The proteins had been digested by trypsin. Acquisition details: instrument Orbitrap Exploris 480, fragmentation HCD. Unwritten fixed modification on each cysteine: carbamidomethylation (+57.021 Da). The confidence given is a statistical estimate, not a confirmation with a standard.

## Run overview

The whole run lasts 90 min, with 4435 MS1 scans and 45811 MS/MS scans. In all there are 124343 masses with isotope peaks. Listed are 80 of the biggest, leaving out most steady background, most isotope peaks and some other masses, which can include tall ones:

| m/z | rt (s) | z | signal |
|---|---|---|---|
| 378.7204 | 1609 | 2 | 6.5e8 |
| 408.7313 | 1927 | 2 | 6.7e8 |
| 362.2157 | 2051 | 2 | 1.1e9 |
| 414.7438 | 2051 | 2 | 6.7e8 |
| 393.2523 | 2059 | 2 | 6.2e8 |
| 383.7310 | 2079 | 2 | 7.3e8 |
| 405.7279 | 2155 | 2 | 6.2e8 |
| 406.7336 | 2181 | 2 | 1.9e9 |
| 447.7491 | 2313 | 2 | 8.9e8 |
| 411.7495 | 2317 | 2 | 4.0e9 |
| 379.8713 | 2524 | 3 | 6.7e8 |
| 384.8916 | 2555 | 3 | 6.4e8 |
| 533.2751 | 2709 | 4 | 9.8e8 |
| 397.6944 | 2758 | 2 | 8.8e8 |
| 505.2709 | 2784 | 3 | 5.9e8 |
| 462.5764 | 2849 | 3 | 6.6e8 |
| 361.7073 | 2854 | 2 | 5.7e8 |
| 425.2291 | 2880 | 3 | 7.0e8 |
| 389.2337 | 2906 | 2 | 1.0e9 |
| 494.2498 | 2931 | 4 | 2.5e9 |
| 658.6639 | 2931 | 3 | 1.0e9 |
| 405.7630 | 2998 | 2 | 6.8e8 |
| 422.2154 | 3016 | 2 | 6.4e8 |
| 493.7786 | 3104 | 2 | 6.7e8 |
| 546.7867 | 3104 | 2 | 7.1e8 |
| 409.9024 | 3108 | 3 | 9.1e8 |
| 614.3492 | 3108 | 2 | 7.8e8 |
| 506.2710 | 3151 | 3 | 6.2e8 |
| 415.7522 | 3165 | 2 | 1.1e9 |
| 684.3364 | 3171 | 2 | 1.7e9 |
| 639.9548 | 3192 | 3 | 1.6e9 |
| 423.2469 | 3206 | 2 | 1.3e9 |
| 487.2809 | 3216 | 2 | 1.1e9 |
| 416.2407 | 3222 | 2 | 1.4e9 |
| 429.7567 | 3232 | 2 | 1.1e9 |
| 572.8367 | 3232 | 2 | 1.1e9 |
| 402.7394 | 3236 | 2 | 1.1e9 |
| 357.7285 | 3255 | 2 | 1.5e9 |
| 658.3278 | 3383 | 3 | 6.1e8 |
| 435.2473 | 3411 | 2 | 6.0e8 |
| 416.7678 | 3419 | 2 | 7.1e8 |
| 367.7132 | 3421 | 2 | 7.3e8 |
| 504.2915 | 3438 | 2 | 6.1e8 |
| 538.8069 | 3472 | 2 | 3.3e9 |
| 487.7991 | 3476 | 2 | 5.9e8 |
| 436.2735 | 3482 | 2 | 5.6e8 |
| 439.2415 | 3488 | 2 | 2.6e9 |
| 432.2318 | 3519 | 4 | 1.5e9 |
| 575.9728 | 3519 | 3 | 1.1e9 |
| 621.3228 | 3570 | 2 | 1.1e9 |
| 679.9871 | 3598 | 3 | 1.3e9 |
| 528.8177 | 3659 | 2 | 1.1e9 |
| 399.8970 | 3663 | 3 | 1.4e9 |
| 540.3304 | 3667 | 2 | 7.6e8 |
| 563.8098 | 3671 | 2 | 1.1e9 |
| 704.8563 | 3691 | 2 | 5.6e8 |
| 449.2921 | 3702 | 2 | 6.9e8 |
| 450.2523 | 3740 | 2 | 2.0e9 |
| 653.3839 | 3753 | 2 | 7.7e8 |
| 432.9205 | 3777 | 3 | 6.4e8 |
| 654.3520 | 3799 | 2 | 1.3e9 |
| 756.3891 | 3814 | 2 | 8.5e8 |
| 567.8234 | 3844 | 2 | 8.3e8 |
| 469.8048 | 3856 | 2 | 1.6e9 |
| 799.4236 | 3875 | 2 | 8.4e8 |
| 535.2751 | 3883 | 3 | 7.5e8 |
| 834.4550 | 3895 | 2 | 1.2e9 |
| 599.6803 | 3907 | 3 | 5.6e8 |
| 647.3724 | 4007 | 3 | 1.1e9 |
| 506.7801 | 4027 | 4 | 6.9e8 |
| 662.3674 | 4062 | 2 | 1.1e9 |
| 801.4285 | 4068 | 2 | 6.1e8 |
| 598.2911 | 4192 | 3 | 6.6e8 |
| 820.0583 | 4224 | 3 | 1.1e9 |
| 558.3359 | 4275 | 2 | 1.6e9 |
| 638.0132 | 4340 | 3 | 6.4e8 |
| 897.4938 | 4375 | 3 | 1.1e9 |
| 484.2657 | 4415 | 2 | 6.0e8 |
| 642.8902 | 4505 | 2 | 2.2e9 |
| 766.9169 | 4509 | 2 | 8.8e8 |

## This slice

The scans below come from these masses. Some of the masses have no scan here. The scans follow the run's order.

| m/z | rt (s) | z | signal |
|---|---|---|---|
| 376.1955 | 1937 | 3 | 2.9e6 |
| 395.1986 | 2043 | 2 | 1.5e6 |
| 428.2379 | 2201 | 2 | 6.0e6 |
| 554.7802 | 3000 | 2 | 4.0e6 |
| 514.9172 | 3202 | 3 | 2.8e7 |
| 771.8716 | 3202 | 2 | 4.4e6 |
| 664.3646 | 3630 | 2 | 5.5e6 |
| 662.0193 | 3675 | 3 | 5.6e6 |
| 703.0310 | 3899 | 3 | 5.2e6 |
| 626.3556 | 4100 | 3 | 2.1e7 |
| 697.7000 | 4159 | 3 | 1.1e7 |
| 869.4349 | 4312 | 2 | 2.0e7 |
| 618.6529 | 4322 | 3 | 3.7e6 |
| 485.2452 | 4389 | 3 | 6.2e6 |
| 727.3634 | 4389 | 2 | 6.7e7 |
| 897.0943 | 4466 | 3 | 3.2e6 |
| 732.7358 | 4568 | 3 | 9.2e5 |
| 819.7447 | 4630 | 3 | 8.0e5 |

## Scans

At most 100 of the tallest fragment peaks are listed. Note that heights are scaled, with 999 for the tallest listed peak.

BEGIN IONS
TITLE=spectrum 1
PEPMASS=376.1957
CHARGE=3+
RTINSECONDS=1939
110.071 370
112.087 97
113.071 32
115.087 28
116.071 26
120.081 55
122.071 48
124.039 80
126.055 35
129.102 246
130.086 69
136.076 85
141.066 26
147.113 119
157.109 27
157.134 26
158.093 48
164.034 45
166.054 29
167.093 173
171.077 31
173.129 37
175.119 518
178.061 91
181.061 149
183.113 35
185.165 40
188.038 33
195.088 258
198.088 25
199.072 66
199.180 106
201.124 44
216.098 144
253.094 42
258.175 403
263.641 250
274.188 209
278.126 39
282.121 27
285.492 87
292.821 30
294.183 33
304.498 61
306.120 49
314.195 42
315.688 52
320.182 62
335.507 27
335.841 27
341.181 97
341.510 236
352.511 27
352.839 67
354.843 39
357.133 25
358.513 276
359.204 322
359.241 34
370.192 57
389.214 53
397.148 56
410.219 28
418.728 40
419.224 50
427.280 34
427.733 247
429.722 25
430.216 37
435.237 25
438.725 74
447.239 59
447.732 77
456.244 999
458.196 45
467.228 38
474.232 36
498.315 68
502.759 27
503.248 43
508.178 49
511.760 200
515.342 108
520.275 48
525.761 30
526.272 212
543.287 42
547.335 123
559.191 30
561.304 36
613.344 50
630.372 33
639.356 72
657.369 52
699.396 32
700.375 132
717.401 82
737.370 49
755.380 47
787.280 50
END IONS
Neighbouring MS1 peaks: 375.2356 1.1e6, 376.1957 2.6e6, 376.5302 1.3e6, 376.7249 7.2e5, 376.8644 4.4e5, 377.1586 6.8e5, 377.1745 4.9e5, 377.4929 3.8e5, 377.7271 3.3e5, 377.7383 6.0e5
Fragment assignments: y1 +R 175.12; y4 +ALR 515.34; y4++ 258.18; y5 +D 630.37; y5++ 315.69; y6 +S 717.40; y6++ 359.20; y7++ +H 427.73; y7+++ 285.49; y8++ +G 456.24; y8+++ 304.50; y9++ +Q 520.28; b2 +SQ 216.10; y1-H2O 157.11; y1-NH3 158.09; y2-NH3 314.20; y3-NH3 427.28; y4-NH3 498.32; y5-NH3 613.34; y6-H2O 699.40; y6-NH3 700.38; y7-H2O++ 418.73; y7-NH3++ 419.22; y8-H2O++ 447.24; y8-NH3++ 447.73; y9-NH3++ 511.76; b2-H2O 198.09; b2-NH3 199.07; parent-H2O+++ 370.19; int GH-CO 167.09; int GH 195.09; int GHS 282.12; int GHSD 397.15; immonium H 110.07; immonium R-NH3 112.09
Likeliest peptide: SQGHSDALRR
Certainty: moderate
Competing matches: SQGHSDAIRR - very weak
I/L variants: identical fragment masses.

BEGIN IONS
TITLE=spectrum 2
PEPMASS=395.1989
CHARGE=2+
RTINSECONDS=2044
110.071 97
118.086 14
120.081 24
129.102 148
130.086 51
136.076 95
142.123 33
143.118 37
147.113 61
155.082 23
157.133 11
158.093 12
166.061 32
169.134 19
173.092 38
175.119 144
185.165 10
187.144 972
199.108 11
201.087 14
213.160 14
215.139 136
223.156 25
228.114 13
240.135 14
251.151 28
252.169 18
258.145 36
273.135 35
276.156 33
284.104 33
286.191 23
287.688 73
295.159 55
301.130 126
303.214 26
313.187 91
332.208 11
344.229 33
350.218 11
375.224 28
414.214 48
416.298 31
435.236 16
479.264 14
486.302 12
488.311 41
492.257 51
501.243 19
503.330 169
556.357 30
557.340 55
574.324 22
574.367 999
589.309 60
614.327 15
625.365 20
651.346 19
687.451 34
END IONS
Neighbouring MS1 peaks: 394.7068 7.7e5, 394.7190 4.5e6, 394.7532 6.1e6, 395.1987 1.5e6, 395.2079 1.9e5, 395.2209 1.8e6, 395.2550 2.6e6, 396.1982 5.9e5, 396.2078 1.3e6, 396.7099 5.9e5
Fragment assignments: y1 +R 175.12; y3 +PY 435.24; y4 +G 492.26; y5 +P 589.31; y5++ 295.16; b2 +AE 201.09; y1-NH3 158.09; a2 173.09; immonium Y 136.08
Likeliest peptide: AEPGPYR
Certainty: strong

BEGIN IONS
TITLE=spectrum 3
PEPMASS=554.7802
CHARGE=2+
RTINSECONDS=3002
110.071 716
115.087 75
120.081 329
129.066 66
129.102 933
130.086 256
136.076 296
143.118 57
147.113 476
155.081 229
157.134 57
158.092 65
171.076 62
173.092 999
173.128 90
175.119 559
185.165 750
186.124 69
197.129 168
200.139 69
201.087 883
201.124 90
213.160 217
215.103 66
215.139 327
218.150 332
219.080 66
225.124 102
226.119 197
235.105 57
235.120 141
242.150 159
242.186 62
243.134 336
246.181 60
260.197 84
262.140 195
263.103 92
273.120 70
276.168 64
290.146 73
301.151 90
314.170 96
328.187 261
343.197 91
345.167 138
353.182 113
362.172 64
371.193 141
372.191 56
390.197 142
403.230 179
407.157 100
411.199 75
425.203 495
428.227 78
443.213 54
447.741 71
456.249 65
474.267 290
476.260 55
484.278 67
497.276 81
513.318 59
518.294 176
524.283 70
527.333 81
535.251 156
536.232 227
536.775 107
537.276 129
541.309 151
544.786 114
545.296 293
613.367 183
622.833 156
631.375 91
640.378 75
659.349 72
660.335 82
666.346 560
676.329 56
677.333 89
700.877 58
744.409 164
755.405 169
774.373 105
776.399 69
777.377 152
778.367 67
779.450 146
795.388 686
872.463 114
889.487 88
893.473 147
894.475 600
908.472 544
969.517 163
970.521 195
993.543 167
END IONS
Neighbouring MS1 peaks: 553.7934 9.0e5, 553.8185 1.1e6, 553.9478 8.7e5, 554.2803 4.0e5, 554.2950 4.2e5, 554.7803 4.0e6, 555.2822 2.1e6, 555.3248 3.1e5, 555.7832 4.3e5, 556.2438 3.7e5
Fragment assignments: y1 +K 147.11; y2 +D 262.14; y3 +Y 425.20; y5 +IQ 666.35; y6 +E 795.39; y7 +I 908.47; b2 +AE 201.09; b3 +I 314.17; b4 +E 443.21; y1-H2O 129.10; y1-NH3 130.09; y4-H2O 535.25; y4-NH3 536.23; y6-H2O 777.38; y6-NH3 778.37; a2 173.09; int EIQ-H2O 353.18; int EIQ 371.19; int QYD 407.16; int IEIQ 484.28; immonium Y 136.08
Likeliest peptide: AEIEIQYDK
Certainty: very strong
Probably co-isolated: IVDFIKGDAK (2+), giving b2 213.16; y2 218.15; b3 328.19; y4 390.20; y5 518.29; y6 631.38; y8 893.47

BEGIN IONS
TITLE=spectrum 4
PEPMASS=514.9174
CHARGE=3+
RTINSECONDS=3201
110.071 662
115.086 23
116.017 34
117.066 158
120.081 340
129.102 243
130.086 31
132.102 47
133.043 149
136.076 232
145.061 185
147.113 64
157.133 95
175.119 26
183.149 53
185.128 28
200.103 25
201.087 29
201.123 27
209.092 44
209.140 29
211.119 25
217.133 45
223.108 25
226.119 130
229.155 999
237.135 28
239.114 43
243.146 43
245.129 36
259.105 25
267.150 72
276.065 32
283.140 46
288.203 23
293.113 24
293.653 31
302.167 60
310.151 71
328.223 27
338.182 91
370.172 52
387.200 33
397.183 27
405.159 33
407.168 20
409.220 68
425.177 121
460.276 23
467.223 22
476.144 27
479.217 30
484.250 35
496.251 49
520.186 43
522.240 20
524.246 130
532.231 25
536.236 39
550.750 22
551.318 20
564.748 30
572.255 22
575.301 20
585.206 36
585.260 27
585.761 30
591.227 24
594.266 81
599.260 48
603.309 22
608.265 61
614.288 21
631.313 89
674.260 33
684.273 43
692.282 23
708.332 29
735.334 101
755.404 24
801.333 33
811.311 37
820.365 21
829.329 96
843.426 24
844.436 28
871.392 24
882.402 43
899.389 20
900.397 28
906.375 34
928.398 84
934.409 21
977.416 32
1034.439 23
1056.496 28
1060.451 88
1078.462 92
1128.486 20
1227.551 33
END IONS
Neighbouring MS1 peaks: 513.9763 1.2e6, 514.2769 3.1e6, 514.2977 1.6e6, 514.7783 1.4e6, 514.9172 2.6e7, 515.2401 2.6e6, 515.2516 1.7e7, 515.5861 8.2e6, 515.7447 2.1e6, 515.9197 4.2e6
Fragment assignments: y1 +I 132.10; y2 +P 229.16; y3 +V 328.22; b2 +SG 145.06; b3 +N 259.11; b4 +K 387.20; b5 +P 484.25; b8 +FCD 906.38; b9 +A 977.42; b10 +T 1078.46; b11++ +H 608.27; b4-NH3 370.17; b5-NH3 467.22; b6-NH3 614.29; b10-H2O 1060.45; b11-H2O++ 599.26; a2 117.07; int HV-CO 209.14; int TH-CO 211.12; int PF-CO 217.13; int HV 237.14; int TH 239.11; int NK 243.15; int PF 245.13; int CD 276.07; int ATH 310.15; int THV 338.18; int PFC 405.16; int ATHV 409.22; int DATH 425.18; int PFCD 520.19; int PFCDA 591.23; immonium H 110.07; immonium F 120.08; immonium C(cam) 133.04
Likeliest peptide: SGNKPFCDATHVPI
Certainty: very strong

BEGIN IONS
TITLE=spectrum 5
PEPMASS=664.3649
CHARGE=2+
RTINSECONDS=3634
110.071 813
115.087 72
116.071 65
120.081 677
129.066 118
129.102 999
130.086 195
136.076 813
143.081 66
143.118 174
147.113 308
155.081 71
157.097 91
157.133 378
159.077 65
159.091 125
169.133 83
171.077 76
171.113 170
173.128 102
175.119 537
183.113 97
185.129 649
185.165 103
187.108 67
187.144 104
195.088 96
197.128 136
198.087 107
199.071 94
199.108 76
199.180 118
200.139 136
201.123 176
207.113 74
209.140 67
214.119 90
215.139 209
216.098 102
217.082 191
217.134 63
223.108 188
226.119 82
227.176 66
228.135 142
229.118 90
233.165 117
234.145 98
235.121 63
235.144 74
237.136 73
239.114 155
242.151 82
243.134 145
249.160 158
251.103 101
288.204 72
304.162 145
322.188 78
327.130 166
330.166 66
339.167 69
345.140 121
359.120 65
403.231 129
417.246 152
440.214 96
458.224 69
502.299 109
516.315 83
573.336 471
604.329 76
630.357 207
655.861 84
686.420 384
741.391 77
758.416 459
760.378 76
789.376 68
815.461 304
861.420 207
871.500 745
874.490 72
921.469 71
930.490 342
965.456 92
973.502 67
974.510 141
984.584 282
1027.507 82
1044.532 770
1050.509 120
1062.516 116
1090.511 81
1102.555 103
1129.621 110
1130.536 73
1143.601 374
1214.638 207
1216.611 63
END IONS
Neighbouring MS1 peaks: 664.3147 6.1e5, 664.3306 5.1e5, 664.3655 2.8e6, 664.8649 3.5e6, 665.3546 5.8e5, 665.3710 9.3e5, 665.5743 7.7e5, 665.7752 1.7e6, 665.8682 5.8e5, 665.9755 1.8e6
Fragment assignments: y1 +R 175.12; y2 +E 304.16; y3 +L 417.25; y4 +V 516.32; y5 +G 573.34; y6 +L 686.42; y7 +E 815.46; y8 +D 930.49; y9 +N 1044.53; y10 +V 1143.60; y11 +A 1214.64; b2 +IA 185.13; y9-NH3 1027.51; a2 157.13; int NDE 359.12
Likeliest peptide: IAVNDELGVLER
Certainty: very strong

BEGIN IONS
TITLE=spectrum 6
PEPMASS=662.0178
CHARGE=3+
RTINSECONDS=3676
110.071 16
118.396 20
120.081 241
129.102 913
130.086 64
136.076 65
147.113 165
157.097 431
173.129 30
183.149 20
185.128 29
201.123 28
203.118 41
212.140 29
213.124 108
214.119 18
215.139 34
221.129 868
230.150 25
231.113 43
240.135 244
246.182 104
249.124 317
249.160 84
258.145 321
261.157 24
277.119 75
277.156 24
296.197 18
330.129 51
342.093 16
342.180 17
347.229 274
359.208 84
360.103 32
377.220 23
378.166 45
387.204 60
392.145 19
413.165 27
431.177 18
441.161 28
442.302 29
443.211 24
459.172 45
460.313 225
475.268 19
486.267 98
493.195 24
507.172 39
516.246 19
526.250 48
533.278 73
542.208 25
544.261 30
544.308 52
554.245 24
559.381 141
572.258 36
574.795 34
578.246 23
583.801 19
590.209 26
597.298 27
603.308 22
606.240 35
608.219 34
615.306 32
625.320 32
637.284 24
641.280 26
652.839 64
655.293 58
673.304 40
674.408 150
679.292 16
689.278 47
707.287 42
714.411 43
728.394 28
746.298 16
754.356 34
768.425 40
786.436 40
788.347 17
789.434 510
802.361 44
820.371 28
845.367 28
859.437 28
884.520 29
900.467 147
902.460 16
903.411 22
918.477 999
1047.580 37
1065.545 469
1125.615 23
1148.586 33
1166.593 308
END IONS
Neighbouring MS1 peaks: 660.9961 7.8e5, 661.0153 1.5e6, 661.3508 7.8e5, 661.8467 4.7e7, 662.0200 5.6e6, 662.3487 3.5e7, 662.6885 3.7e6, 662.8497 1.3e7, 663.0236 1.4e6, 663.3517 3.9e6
Fragment assignments: y1 +K 147.11; y2 +N 261.16; y4 +PQ 486.27; y5 +E 615.31; y6 +I 728.39; y7 +M 859.44; b8 786.44; b11 +PIE 1125.62; y1-H2O 129.10; y1-NH3 130.09; y5-H2O 597.30; b8-H2O 768.43
Likeliest peptide: KIEVGTASPIEMIEPQNK
Certainty: moderate

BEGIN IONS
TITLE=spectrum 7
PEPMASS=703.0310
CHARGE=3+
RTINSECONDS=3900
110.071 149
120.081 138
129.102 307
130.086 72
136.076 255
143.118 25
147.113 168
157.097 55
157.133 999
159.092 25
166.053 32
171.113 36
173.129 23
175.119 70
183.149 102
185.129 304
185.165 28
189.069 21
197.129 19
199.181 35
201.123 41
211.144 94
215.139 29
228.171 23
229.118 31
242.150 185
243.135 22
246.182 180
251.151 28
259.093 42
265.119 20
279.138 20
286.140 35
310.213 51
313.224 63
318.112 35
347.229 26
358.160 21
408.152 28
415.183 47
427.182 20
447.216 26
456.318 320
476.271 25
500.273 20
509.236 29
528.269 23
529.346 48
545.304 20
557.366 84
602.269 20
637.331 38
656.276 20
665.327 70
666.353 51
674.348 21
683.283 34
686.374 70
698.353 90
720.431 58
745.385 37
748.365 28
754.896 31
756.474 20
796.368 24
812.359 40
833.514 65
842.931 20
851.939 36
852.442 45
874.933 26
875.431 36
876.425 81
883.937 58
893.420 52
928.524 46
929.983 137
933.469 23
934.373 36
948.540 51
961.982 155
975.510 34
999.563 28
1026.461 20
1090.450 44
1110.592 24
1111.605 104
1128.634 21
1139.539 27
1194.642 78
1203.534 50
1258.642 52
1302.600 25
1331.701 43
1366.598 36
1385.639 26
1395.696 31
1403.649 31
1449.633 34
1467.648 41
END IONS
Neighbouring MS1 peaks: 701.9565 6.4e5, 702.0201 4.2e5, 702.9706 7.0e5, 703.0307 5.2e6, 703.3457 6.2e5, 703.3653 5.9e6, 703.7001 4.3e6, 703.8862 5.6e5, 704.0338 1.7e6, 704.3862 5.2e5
Fragment assignments: y1 +K 147.11; y2 +V 246.18; y4 +PI 456.32; y5 +T 557.37; y6 +Y 720.43; y7 +L 833.51; y8 +D 948.54; y9 +Y 1111.61; y10 +M[Oxidation] 1258.64; y11 +H 1395.70; y11++ 698.35; y12++ +L 754.90; y14++ +EE 883.94; y15++ +V 933.47; y16++ +G 961.98; b2 +AL 185.13; b3 +G 242.15; y1-H2O 129.10; y1-NH3 130.09; y2-H2O 228.17; y10-CH4SO 1194.64; y11-CH4SO 1331.70; y11-CH4SO++ 666.35; y14-CH4SO++ 851.94; y14-H2O++ 874.93; y14-NH3++ 875.43; y16-CH4SO++ 929.98; a2 157.13; int LG-CO 143.12; int GV 157.10; int LG 171.11; int PI-CO 183.15; int VE-CO 201.12; int PI 211.14; int EL-CO 215.14; int VE 229.12; int EL 243.14; int LH 251.15; int EE 259.09; int YT 265.12; int GVE 286.14; int PIV 310.21; int VEE 358.16; int GVEE 415.18; int EELH 509.24; immonium H 110.07; immonium Y 136.08; y14-CH4SO++ isotope 852.44
Likeliest peptide: ALGVEELHM[Oxidation]YDLYTPIVK
Certainty: very strong

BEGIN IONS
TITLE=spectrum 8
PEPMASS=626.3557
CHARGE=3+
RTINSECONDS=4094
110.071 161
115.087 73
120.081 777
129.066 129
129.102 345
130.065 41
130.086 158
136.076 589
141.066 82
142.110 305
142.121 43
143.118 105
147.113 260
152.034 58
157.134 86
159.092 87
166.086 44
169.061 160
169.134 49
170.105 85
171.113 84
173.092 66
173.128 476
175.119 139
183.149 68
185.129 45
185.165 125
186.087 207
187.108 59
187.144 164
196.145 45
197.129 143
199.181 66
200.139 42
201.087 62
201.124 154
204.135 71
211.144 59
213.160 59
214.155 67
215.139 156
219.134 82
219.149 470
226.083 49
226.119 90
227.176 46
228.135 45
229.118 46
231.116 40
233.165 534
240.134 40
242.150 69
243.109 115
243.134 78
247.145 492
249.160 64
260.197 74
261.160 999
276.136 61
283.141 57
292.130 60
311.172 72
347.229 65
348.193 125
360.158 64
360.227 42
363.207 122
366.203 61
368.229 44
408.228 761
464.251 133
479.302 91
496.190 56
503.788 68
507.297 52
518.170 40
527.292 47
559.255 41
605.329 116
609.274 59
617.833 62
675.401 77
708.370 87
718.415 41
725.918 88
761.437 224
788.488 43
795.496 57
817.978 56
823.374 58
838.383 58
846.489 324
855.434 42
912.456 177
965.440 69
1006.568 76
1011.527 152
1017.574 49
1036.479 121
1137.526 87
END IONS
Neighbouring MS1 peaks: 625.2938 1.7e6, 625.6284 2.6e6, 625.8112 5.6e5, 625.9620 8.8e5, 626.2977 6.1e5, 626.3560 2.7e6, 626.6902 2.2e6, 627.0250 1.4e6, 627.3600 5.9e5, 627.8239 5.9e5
Fragment assignments: y1 +K 147.11; y2 +I 260.20; y3 +S 347.23; y6 +TNL 675.40; y7 +L 788.49; y12++ 725.92; y13++ +A 761.44; y14++ +L 817.98; y15++ +G 846.49; b2 +GQ 186.09; b3 +G 243.11; y1-H2O 129.10; y1-NH3 130.09; y9-NH3++ 507.30; b2-NH3 169.06; b3-NH3 226.08; immonium Y 136.08
Likeliest peptide: GQGLATYRELLTNLSIK
Certainty: very strong

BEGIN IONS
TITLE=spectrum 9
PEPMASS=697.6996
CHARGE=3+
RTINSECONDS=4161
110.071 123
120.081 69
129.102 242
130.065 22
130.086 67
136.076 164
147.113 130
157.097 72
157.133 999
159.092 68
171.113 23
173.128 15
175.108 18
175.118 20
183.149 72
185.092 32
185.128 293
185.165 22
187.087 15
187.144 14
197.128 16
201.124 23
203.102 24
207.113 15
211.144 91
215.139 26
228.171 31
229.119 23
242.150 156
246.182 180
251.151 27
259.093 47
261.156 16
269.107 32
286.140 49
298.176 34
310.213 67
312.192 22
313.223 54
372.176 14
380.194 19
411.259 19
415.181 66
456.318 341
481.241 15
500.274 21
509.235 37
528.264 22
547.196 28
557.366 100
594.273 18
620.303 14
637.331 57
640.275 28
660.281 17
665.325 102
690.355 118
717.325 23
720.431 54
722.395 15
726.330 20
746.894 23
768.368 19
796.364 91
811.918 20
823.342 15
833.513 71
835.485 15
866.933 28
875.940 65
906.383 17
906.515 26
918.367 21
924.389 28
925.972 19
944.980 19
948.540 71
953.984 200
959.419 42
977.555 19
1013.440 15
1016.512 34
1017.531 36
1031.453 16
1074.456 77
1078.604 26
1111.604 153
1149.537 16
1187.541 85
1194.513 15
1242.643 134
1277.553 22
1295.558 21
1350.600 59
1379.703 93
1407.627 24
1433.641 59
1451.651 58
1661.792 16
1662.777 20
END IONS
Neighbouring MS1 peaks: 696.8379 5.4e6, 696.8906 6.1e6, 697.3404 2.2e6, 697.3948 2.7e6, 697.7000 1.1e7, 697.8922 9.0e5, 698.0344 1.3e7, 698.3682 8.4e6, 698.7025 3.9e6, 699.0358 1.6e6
Compared with scan 7, this peptide measures about 15.99 Da lighter. Recurring here: scan 7's y1, y2, y4, y5, y6, y7, y8 and y9. Shifted by that mass, divided by the ion's charge: that scan's y10 to 1242.64, y11 to 1379.70, y11++ to 690.36, y12++ to 746.89, y14++ to 875.94.
Fragment assignments: y1 +K 147.11; y2 +V 246.18; y4 +PI 456.32; y5 +T 557.37; y6 +Y 720.43; y7 +L 833.51; y8 +D 948.54; y9 +Y 1111.60; y10 +M 1242.64; y11 +H 1379.70; y11++ 690.36; y12++ +L 746.89; y14++ +EE 875.94; y16++ +GV 953.98; b2 +AL 185.13; b3 +G 242.15; y1-H2O 129.10; y1-NH3 130.09; y2-H2O 228.17; y16-H2O++ 944.98; a2 157.13; int GV 157.10; int LG 171.11; int PI-CO 183.15; int VE-CO 201.12; int PI 211.14; int VE 229.12; int LH 251.15; int EE 259.09; int HM 269.11; int GVE 286.14; int PIV 310.21; int TPI 312.19; int EEL 372.18; int ELH 380.19; int TPIV 411.26; int GVEE 415.18; int EELH 509.24; int HMYD 547.20; immonium H 110.07; immonium Y 136.08
Likeliest peptide: ALGVEELHMYDLYTPIVK
Certainty: very strong

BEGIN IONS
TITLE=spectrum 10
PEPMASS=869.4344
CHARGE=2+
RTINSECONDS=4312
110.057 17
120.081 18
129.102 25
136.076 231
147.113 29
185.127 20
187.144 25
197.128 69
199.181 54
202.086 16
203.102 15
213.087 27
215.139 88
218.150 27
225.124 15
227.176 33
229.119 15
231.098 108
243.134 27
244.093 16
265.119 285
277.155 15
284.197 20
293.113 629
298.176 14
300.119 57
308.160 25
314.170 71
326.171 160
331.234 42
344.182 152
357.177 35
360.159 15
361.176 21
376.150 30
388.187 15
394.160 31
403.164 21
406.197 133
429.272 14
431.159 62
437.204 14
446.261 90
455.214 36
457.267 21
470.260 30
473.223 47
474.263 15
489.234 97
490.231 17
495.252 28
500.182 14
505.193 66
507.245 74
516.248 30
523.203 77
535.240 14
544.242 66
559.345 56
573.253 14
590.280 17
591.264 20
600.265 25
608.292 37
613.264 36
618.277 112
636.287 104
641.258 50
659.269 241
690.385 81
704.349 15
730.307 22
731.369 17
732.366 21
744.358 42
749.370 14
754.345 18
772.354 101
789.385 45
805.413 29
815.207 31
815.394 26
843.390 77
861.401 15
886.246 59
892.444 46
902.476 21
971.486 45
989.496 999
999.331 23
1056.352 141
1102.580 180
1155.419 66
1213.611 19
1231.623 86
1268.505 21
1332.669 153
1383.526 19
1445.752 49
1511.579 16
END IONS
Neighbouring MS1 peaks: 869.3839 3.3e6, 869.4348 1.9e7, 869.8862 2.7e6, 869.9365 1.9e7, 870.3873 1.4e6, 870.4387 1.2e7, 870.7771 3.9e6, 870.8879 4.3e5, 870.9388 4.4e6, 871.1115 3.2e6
Fragment assignments: y1 +K 147.11; y2 +A 218.15; y3 +L 331.23; y4 +D 446.26; y5 +L 559.35; y6 +M 690.39; y7 +D 805.41; y8 +S 892.44; y9 +P 989.50; y9++ 495.25; y10 +I 1102.58; y11 +E 1231.62; y12 +T 1332.67; y13 +I 1445.75; b2 +YE 293.11; b3 +I 406.20; b4 +T 507.25; b5 +E 636.29; b6 +I 749.37; y1-H2O 129.10; y9-H2O 971.49; y11-H2O 1213.61; b3-H2O 388.19; b4-H2O 489.23; b5-H2O 618.28; a2 265.12; a5 608.29; int LA 185.13; int IT-CO 187.14; int IT-H2O 197.13; int TE-CO 203.10; int TE-H2O 213.09; int IT 215.14; int EI-H2O 225.12; int LD 229.12; int TE 231.10; int EI 243.13; int IPS 298.18; int PSD 300.12; int EIT-H2O 326.17; int EIT 344.18; int DML 360.16; int PSDM 431.16; int ITEI 457.27; int EITE 473.22; int PSDML 544.24; int PSDMLD 659.27; immonium Y 136.08
Likeliest peptide: YEITEIPSDMLDLAK
Certainty: very strong

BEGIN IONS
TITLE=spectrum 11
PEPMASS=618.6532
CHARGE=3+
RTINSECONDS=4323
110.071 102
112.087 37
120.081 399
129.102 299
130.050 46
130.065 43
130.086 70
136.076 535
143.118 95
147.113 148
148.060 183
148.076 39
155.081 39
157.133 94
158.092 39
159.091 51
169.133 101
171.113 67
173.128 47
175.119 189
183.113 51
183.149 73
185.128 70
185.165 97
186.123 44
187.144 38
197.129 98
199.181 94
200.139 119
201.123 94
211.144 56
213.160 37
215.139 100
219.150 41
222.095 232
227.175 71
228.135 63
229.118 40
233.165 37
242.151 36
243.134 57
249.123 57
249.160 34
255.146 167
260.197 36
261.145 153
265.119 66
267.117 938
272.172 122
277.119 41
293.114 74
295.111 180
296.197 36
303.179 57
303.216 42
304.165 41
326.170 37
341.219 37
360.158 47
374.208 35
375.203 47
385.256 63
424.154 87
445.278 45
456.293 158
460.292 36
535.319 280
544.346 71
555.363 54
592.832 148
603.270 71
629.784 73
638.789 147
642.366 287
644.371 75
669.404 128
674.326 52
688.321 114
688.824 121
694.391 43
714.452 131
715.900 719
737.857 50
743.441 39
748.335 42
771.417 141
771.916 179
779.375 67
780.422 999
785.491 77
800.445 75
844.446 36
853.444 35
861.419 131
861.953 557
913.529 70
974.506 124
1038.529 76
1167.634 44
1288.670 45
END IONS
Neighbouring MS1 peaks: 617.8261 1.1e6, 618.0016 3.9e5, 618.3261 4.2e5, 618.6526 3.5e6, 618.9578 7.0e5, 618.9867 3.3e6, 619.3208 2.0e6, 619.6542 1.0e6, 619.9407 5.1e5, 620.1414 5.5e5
Fragment assignments: y1 +R 175.12; y2 +P 272.17; y3 +L 385.26; y4 +A 456.29; y5 +V 555.36; y6 +N 669.40; y7 +M 800.45; y8 +L 913.53; y9++ +R 535.32; y10++ +D 592.83; y11++ +V 642.37; y12++ +F 715.90; y13++ +E 780.42; y14++ +Y 861.95; b2 +MY 295.11; b3 +E 424.15; y1-NH3 158.09; y2-NH3 255.15; y10-NH3 1167.63; y13-H2O++ 771.42; y13-NH3++ 771.92; y14-NH3++ 853.44; a2 267.12; int VA-CO 143.12; int AL-CO 157.13; int VA 171.11; int LP-CO 183.15; int AL 185.13; int LP 211.14; int EF-CO 249.12; int YE-CO 265.12; int EF 277.12; int YE 293.11; immonium R-NH3 112.09; immonium F 120.08; immonium Y 136.08
Likeliest peptide: MYEFVDRLMNVALPR
Certainty: very strong

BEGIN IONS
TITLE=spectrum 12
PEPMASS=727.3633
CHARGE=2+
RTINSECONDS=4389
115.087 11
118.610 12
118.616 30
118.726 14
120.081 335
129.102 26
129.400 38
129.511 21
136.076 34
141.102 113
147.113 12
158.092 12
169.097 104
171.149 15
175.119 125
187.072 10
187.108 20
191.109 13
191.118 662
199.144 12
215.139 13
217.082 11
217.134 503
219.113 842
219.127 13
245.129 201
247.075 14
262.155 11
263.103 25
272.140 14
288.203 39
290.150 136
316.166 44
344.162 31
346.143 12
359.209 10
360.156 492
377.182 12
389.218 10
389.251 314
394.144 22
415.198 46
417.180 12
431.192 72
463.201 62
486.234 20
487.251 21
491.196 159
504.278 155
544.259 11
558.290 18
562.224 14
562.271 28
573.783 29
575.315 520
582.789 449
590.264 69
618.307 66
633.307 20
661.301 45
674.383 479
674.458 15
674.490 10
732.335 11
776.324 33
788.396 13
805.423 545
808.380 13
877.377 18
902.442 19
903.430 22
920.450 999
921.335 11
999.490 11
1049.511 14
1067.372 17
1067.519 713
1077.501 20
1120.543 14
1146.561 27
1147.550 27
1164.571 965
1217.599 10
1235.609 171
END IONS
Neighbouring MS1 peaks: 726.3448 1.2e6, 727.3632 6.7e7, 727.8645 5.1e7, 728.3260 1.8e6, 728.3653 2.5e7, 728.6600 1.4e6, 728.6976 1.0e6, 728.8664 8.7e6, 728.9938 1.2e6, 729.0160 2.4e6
Fragment assignments: y1 +R 175.12; y2 +L 288.20; y3 +T 389.25; y4 +D 504.28; y5 +A 575.32; y6 +V 674.38; y7 +M 805.42; y8 +D 920.45; y9 +F 1067.52; y10 +P 1164.57; y10++ 582.79; y11 +A 1235.61; y11++ 618.31; b2 +AF 219.11; b3 +A 290.15; y1-NH3 158.09; y4-NH3 487.25; y5-NH3 558.29; y7-NH3 788.40; y8-H2O 902.44; y8-NH3 903.43; y9-H2O 1049.51; y10-H2O 1146.56; y10-NH3 1147.55; y10-H2O++ 573.78; y11-H2O 1217.60; b3-H2O 272.14; a2 191.12; a3 262.16; int AP-CO 141.10; int AP 169.10; int AD 187.07; int TL 215.14; int DT 217.08; int PF-CO 217.13; int PF 245.13; int DM 247.08; int FD 263.10; int FAP 316.17; int DMV 346.14; int PFD 360.16; int FDM 394.14; int DMVA 417.18; int APFD 431.19; int PFDM 491.20; int PFDMV 590.26; int PFDMVA 661.30; immonium F 120.08
Likeliest peptide: AFAPFDMVADTLR
Certainty: very strong

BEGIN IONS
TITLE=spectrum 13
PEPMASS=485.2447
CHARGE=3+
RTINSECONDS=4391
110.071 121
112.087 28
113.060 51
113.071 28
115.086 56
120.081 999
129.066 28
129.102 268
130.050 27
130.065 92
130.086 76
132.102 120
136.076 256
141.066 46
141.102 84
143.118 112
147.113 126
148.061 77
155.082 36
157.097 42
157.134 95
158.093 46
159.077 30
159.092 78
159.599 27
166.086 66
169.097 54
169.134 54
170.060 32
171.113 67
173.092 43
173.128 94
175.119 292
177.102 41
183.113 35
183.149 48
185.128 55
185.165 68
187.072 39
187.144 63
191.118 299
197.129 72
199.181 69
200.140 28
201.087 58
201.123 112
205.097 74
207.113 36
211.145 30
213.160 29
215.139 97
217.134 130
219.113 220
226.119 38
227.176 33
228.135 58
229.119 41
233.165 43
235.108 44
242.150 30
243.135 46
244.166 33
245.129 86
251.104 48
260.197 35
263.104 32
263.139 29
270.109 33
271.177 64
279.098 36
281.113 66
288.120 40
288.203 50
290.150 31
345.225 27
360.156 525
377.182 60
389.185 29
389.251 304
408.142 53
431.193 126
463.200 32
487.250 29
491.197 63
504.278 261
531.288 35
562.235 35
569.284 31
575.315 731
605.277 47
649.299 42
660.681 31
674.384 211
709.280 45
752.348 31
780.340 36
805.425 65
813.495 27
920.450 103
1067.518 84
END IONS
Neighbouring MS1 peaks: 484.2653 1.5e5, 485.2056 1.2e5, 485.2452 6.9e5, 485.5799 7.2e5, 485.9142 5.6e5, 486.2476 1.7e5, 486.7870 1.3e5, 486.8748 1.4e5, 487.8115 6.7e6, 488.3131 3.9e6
Same neutral mass as scan 12, in a different charge state and at about the same time. Shared peaks include that scan's y2, y3, y4, y5, y6, y7, y8 and y9.
Fragment assignments: y1 +R 175.12; y2 +L 288.20; y3 +T 389.25; y4 +D 504.28; y5 +A 575.32; y6 +V 674.38; y7 +M 805.43; y8 +D 920.45; y9 +F 1067.52; b2 +AF 219.11; b3 +A 290.15; b6 +PFD 649.30; b7 +M 780.34; y1-NH3 158.09; y2-NH3 271.18; y4-NH3 487.25; a2 191.12; a7 752.35; int AP-CO 141.10; int VA-CO 143.12; int AD-CO 159.08; int AP 169.10; int VA 171.11; int AD 187.07; int TL-CO 187.14; int TL-H2O 197.13; int TL 215.14; int PF-CO 217.13; int FD-CO 235.11; int PF 245.13; int FD 263.10; int ADT-H2O 270.11; int ADT 288.12; int PFD 360.16; int APFD 431.19; int PFDM 491.20; immonium R-NH3 112.09; immonium F 120.08
Likeliest peptide: AFAPFDMVADTLR
Certainty: very strong

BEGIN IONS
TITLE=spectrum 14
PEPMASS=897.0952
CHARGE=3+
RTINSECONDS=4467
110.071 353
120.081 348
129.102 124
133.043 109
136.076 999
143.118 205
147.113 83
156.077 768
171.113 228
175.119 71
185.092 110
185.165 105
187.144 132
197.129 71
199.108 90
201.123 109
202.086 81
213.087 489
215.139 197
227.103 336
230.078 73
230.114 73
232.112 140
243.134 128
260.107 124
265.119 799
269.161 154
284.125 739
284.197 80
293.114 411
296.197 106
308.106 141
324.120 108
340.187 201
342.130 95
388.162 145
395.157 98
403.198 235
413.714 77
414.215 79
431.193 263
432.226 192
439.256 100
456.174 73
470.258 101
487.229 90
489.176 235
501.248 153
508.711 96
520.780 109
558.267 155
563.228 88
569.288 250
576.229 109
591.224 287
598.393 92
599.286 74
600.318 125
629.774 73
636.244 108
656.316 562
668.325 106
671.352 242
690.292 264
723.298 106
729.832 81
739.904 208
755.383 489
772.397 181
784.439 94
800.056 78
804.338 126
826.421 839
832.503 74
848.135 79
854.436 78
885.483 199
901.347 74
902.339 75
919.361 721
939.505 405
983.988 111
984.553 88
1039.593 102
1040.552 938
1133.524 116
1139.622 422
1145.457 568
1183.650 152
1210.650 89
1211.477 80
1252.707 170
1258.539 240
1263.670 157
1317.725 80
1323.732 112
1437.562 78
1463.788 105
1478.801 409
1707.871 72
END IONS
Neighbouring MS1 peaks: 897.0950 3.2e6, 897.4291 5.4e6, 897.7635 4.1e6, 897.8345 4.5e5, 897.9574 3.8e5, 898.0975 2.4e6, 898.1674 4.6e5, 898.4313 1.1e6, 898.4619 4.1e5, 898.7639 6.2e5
Fragment assignments: y1 +H 156.08; y2 +L 269.16; y3 +Y 432.23; y4 +H 569.29; y5 +S 656.32; y6 +V 755.38; y7 +A 826.42; y7++ 413.71; y8 +L 939.51; y8++ 470.26; y9 +T 1040.55; y9++ 520.78; y10 +V 1139.62; y11 +L 1252.71; y13 +PE 1478.80; y13++ 739.90; y15 +ND 1707.87; y15++ 854.44; y17++ +CV 983.99; b2 +YE 293.11; b5 +PDA 576.23; b6 +F 723.30; b10 1211.48; b12 +PE 1437.56; y3-H2O 414.22; a2 265.12; int AV-CO 143.12; int AV 171.11; int PD-CO 185.09; int TL-CO 187.14; int TL-H2O 197.13; int EP-CO 199.11; int VT 201.12; int PD 213.09; int TL 215.14; int EP 227.10; int ND 230.08; int CV-CO 232.11; int EL 243.13; int CV 260.11; int PDA 284.13; int LAV 284.20; int FC 308.11; int EPD-H2O 324.12; int PEL 340.19; int EPD 342.13; int SHY 388.16; int PDAF 431.19; int PELV 439.26; int NDPE 456.17; int VSHY 487.23; int CVND 489.18; int SHYL 501.25; int PDAFC 591.22; int PDAFCV 690.29; immonium H 110.07; immonium F 120.08; immonium C(cam) 133.04; immonium Y 136.08
Likeliest peptide: YEPDAFCVNDPELVTLAVSHYLH
Certainty: very strong

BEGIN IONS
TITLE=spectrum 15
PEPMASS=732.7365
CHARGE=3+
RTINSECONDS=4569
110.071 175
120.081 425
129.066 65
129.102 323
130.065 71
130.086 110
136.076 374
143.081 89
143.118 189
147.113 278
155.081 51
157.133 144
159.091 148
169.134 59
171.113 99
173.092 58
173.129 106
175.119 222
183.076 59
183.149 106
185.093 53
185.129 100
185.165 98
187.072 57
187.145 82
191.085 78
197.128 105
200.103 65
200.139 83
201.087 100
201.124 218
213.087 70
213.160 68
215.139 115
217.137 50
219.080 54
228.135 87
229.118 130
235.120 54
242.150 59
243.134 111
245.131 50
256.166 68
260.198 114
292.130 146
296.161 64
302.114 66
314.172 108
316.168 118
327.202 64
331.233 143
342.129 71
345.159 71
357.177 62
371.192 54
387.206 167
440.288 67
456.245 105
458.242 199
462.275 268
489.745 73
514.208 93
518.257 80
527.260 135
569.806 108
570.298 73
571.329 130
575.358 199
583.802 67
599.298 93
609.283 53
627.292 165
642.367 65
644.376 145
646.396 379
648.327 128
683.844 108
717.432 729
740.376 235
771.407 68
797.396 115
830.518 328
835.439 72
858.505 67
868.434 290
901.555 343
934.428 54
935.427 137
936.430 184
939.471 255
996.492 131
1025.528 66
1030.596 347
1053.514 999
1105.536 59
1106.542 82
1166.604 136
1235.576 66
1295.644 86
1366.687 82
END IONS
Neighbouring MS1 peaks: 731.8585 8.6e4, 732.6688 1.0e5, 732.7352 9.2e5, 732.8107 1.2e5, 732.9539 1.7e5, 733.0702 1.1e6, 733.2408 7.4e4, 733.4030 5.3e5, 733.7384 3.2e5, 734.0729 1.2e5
Fragment assignments: y1 +K 147.11; y2 +I 260.20; y3 +A 331.23; y4 +M 462.28; y5 +I 575.36; y6 +A 646.40; y7 +A 717.43; y8 +I 830.52; y9 +A 901.56; y10 +E 1030.60; b2 +SM 219.08; b5 +TGH 514.21; b6 +L 627.29; b7 +L 740.38; b8 +G 797.40; b9 +A 868.43; b10 +A 939.47; b11 +G 996.49; b12 +G 1053.51; b12++ 527.26; b13 +I 1166.60; b13++ 583.80; b14 +E 1295.64; b14++ 648.33; b15 +A 1366.69; b15++ 683.84; y1-H2O 129.10; y1-NH3 130.09; b3-H2O 302.11; b6-H2O 609.28; b11-H2O++ 489.75; b12-H2O++ 518.26; a2 191.09; a3 292.13; a6 599.30; int GA 129.07; int AA 143.08; int LG-CO 143.12; int AI-CO 157.13; int LG 171.11; int EA-CO 173.09; int EA-H2O 183.08; int AI 185.13; int GAA 200.10; int EA 201.09; int IE-CO 215.14; int IM-CO 217.14; int GGI 228.14; int LGA 242.15; int IE 243.13; int IM 245.13; int AIA 256.17; int IEA-H2O 296.16; int IEA 314.17; int AIM 316.17; int AIAA 327.20; int GGIE 357.18; int GIEA 371.19; int AAIM 387.21; immonium H 110.07
Likeliest peptide: SMTGHLLGAAGGIEAIAAIMAIK
Certainty: very strong

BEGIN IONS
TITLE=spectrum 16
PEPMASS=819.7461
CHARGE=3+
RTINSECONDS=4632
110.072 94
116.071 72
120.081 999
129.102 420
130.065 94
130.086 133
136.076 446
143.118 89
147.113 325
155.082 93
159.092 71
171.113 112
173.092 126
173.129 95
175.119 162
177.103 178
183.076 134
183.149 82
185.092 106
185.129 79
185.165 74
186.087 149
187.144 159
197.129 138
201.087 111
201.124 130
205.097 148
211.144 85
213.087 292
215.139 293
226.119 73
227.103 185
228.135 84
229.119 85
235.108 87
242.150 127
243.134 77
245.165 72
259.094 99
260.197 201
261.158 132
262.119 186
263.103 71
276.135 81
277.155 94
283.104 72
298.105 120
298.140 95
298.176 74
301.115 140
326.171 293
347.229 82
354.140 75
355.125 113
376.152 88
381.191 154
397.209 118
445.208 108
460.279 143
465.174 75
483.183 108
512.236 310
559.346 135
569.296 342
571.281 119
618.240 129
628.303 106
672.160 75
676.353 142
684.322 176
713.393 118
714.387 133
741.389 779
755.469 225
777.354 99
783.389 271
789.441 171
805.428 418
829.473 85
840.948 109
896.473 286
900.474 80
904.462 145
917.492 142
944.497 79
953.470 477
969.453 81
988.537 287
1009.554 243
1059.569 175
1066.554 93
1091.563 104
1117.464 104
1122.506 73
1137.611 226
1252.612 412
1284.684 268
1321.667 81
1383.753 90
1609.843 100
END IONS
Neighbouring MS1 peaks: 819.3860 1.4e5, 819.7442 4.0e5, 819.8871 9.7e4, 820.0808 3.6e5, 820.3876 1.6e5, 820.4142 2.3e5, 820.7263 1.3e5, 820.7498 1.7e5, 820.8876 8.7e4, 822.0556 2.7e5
Fragment assignments: y1 +R 175.12; y4 +HAW 569.30; y5 +D 684.32; y6 +V 783.39; y7 +I 896.47; y8 +L 1009.55; y9 +Q 1137.61; y10 +F 1284.68; y11 +V 1383.75; y13 +PE 1609.84; y13++ 805.43; y14++ +A 840.95; b2 +EA 201.09; b2-H2O 183.08; b3-H2O 298.11; b4-H2O 355.13; b5-H2O 483.18; a2 173.09; int APE 298.14; int DGQ 301.12; int PEV 326.17; int APEV 397.21; int PEVFQL 714.39; immonium H 110.07; immonium F 120.08; immonium Y 136.08; immonium W 159.09
Likeliest peptide: EADGQLYAPEVFQLIVDHAWR
Certainty: very strong
Probably co-isolated: RGELDGLPDLADFAAQLEEASLK (3+), giving y1 147.11; y2 260.20; y3 347.23; b5 571.28; b6 628.30; y6 676.35; b7 741.39; y8 917.49; b9 953.47; y9 988.54; y10 1059.57; b10 1066.55; b12 1252.61; y12 1321.67

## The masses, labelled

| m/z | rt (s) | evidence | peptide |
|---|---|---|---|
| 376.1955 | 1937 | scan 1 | SQGHSDALRR (I or L uncertain) |
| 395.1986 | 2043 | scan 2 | AEPGPYR |
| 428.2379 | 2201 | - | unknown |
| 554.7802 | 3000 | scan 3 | AEIEIQYDK |
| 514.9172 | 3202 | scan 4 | SGNKPFCDATHVPI |
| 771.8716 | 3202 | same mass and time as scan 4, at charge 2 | SGNKPFCDATHVPI |
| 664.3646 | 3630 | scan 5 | IAVNDELGVLER |
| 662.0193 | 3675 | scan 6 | KIEVGTASPIEMIEPQNK (uncertain) |
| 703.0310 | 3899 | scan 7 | ALGVEELHM[Oxidation]YDLYTPIVK |
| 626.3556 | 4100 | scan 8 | GQGLATYRELLTNLSIK |
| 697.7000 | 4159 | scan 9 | ALGVEELHMYDLYTPIVK |
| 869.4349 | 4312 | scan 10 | YEITEIPSDMLDLAK |
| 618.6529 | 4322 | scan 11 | MYEFVDRLMNVALPR |
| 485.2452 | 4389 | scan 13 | AFAPFDMVADTLR |
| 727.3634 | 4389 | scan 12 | AFAPFDMVADTLR |
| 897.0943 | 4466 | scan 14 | YEPDAFCVNDPELVTLAVSHYLH |
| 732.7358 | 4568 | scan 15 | SMTGHLLGAAGGIEAIAAIMAIK |
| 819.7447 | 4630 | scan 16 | EADGQLYAPEVFQLIVDHAWR |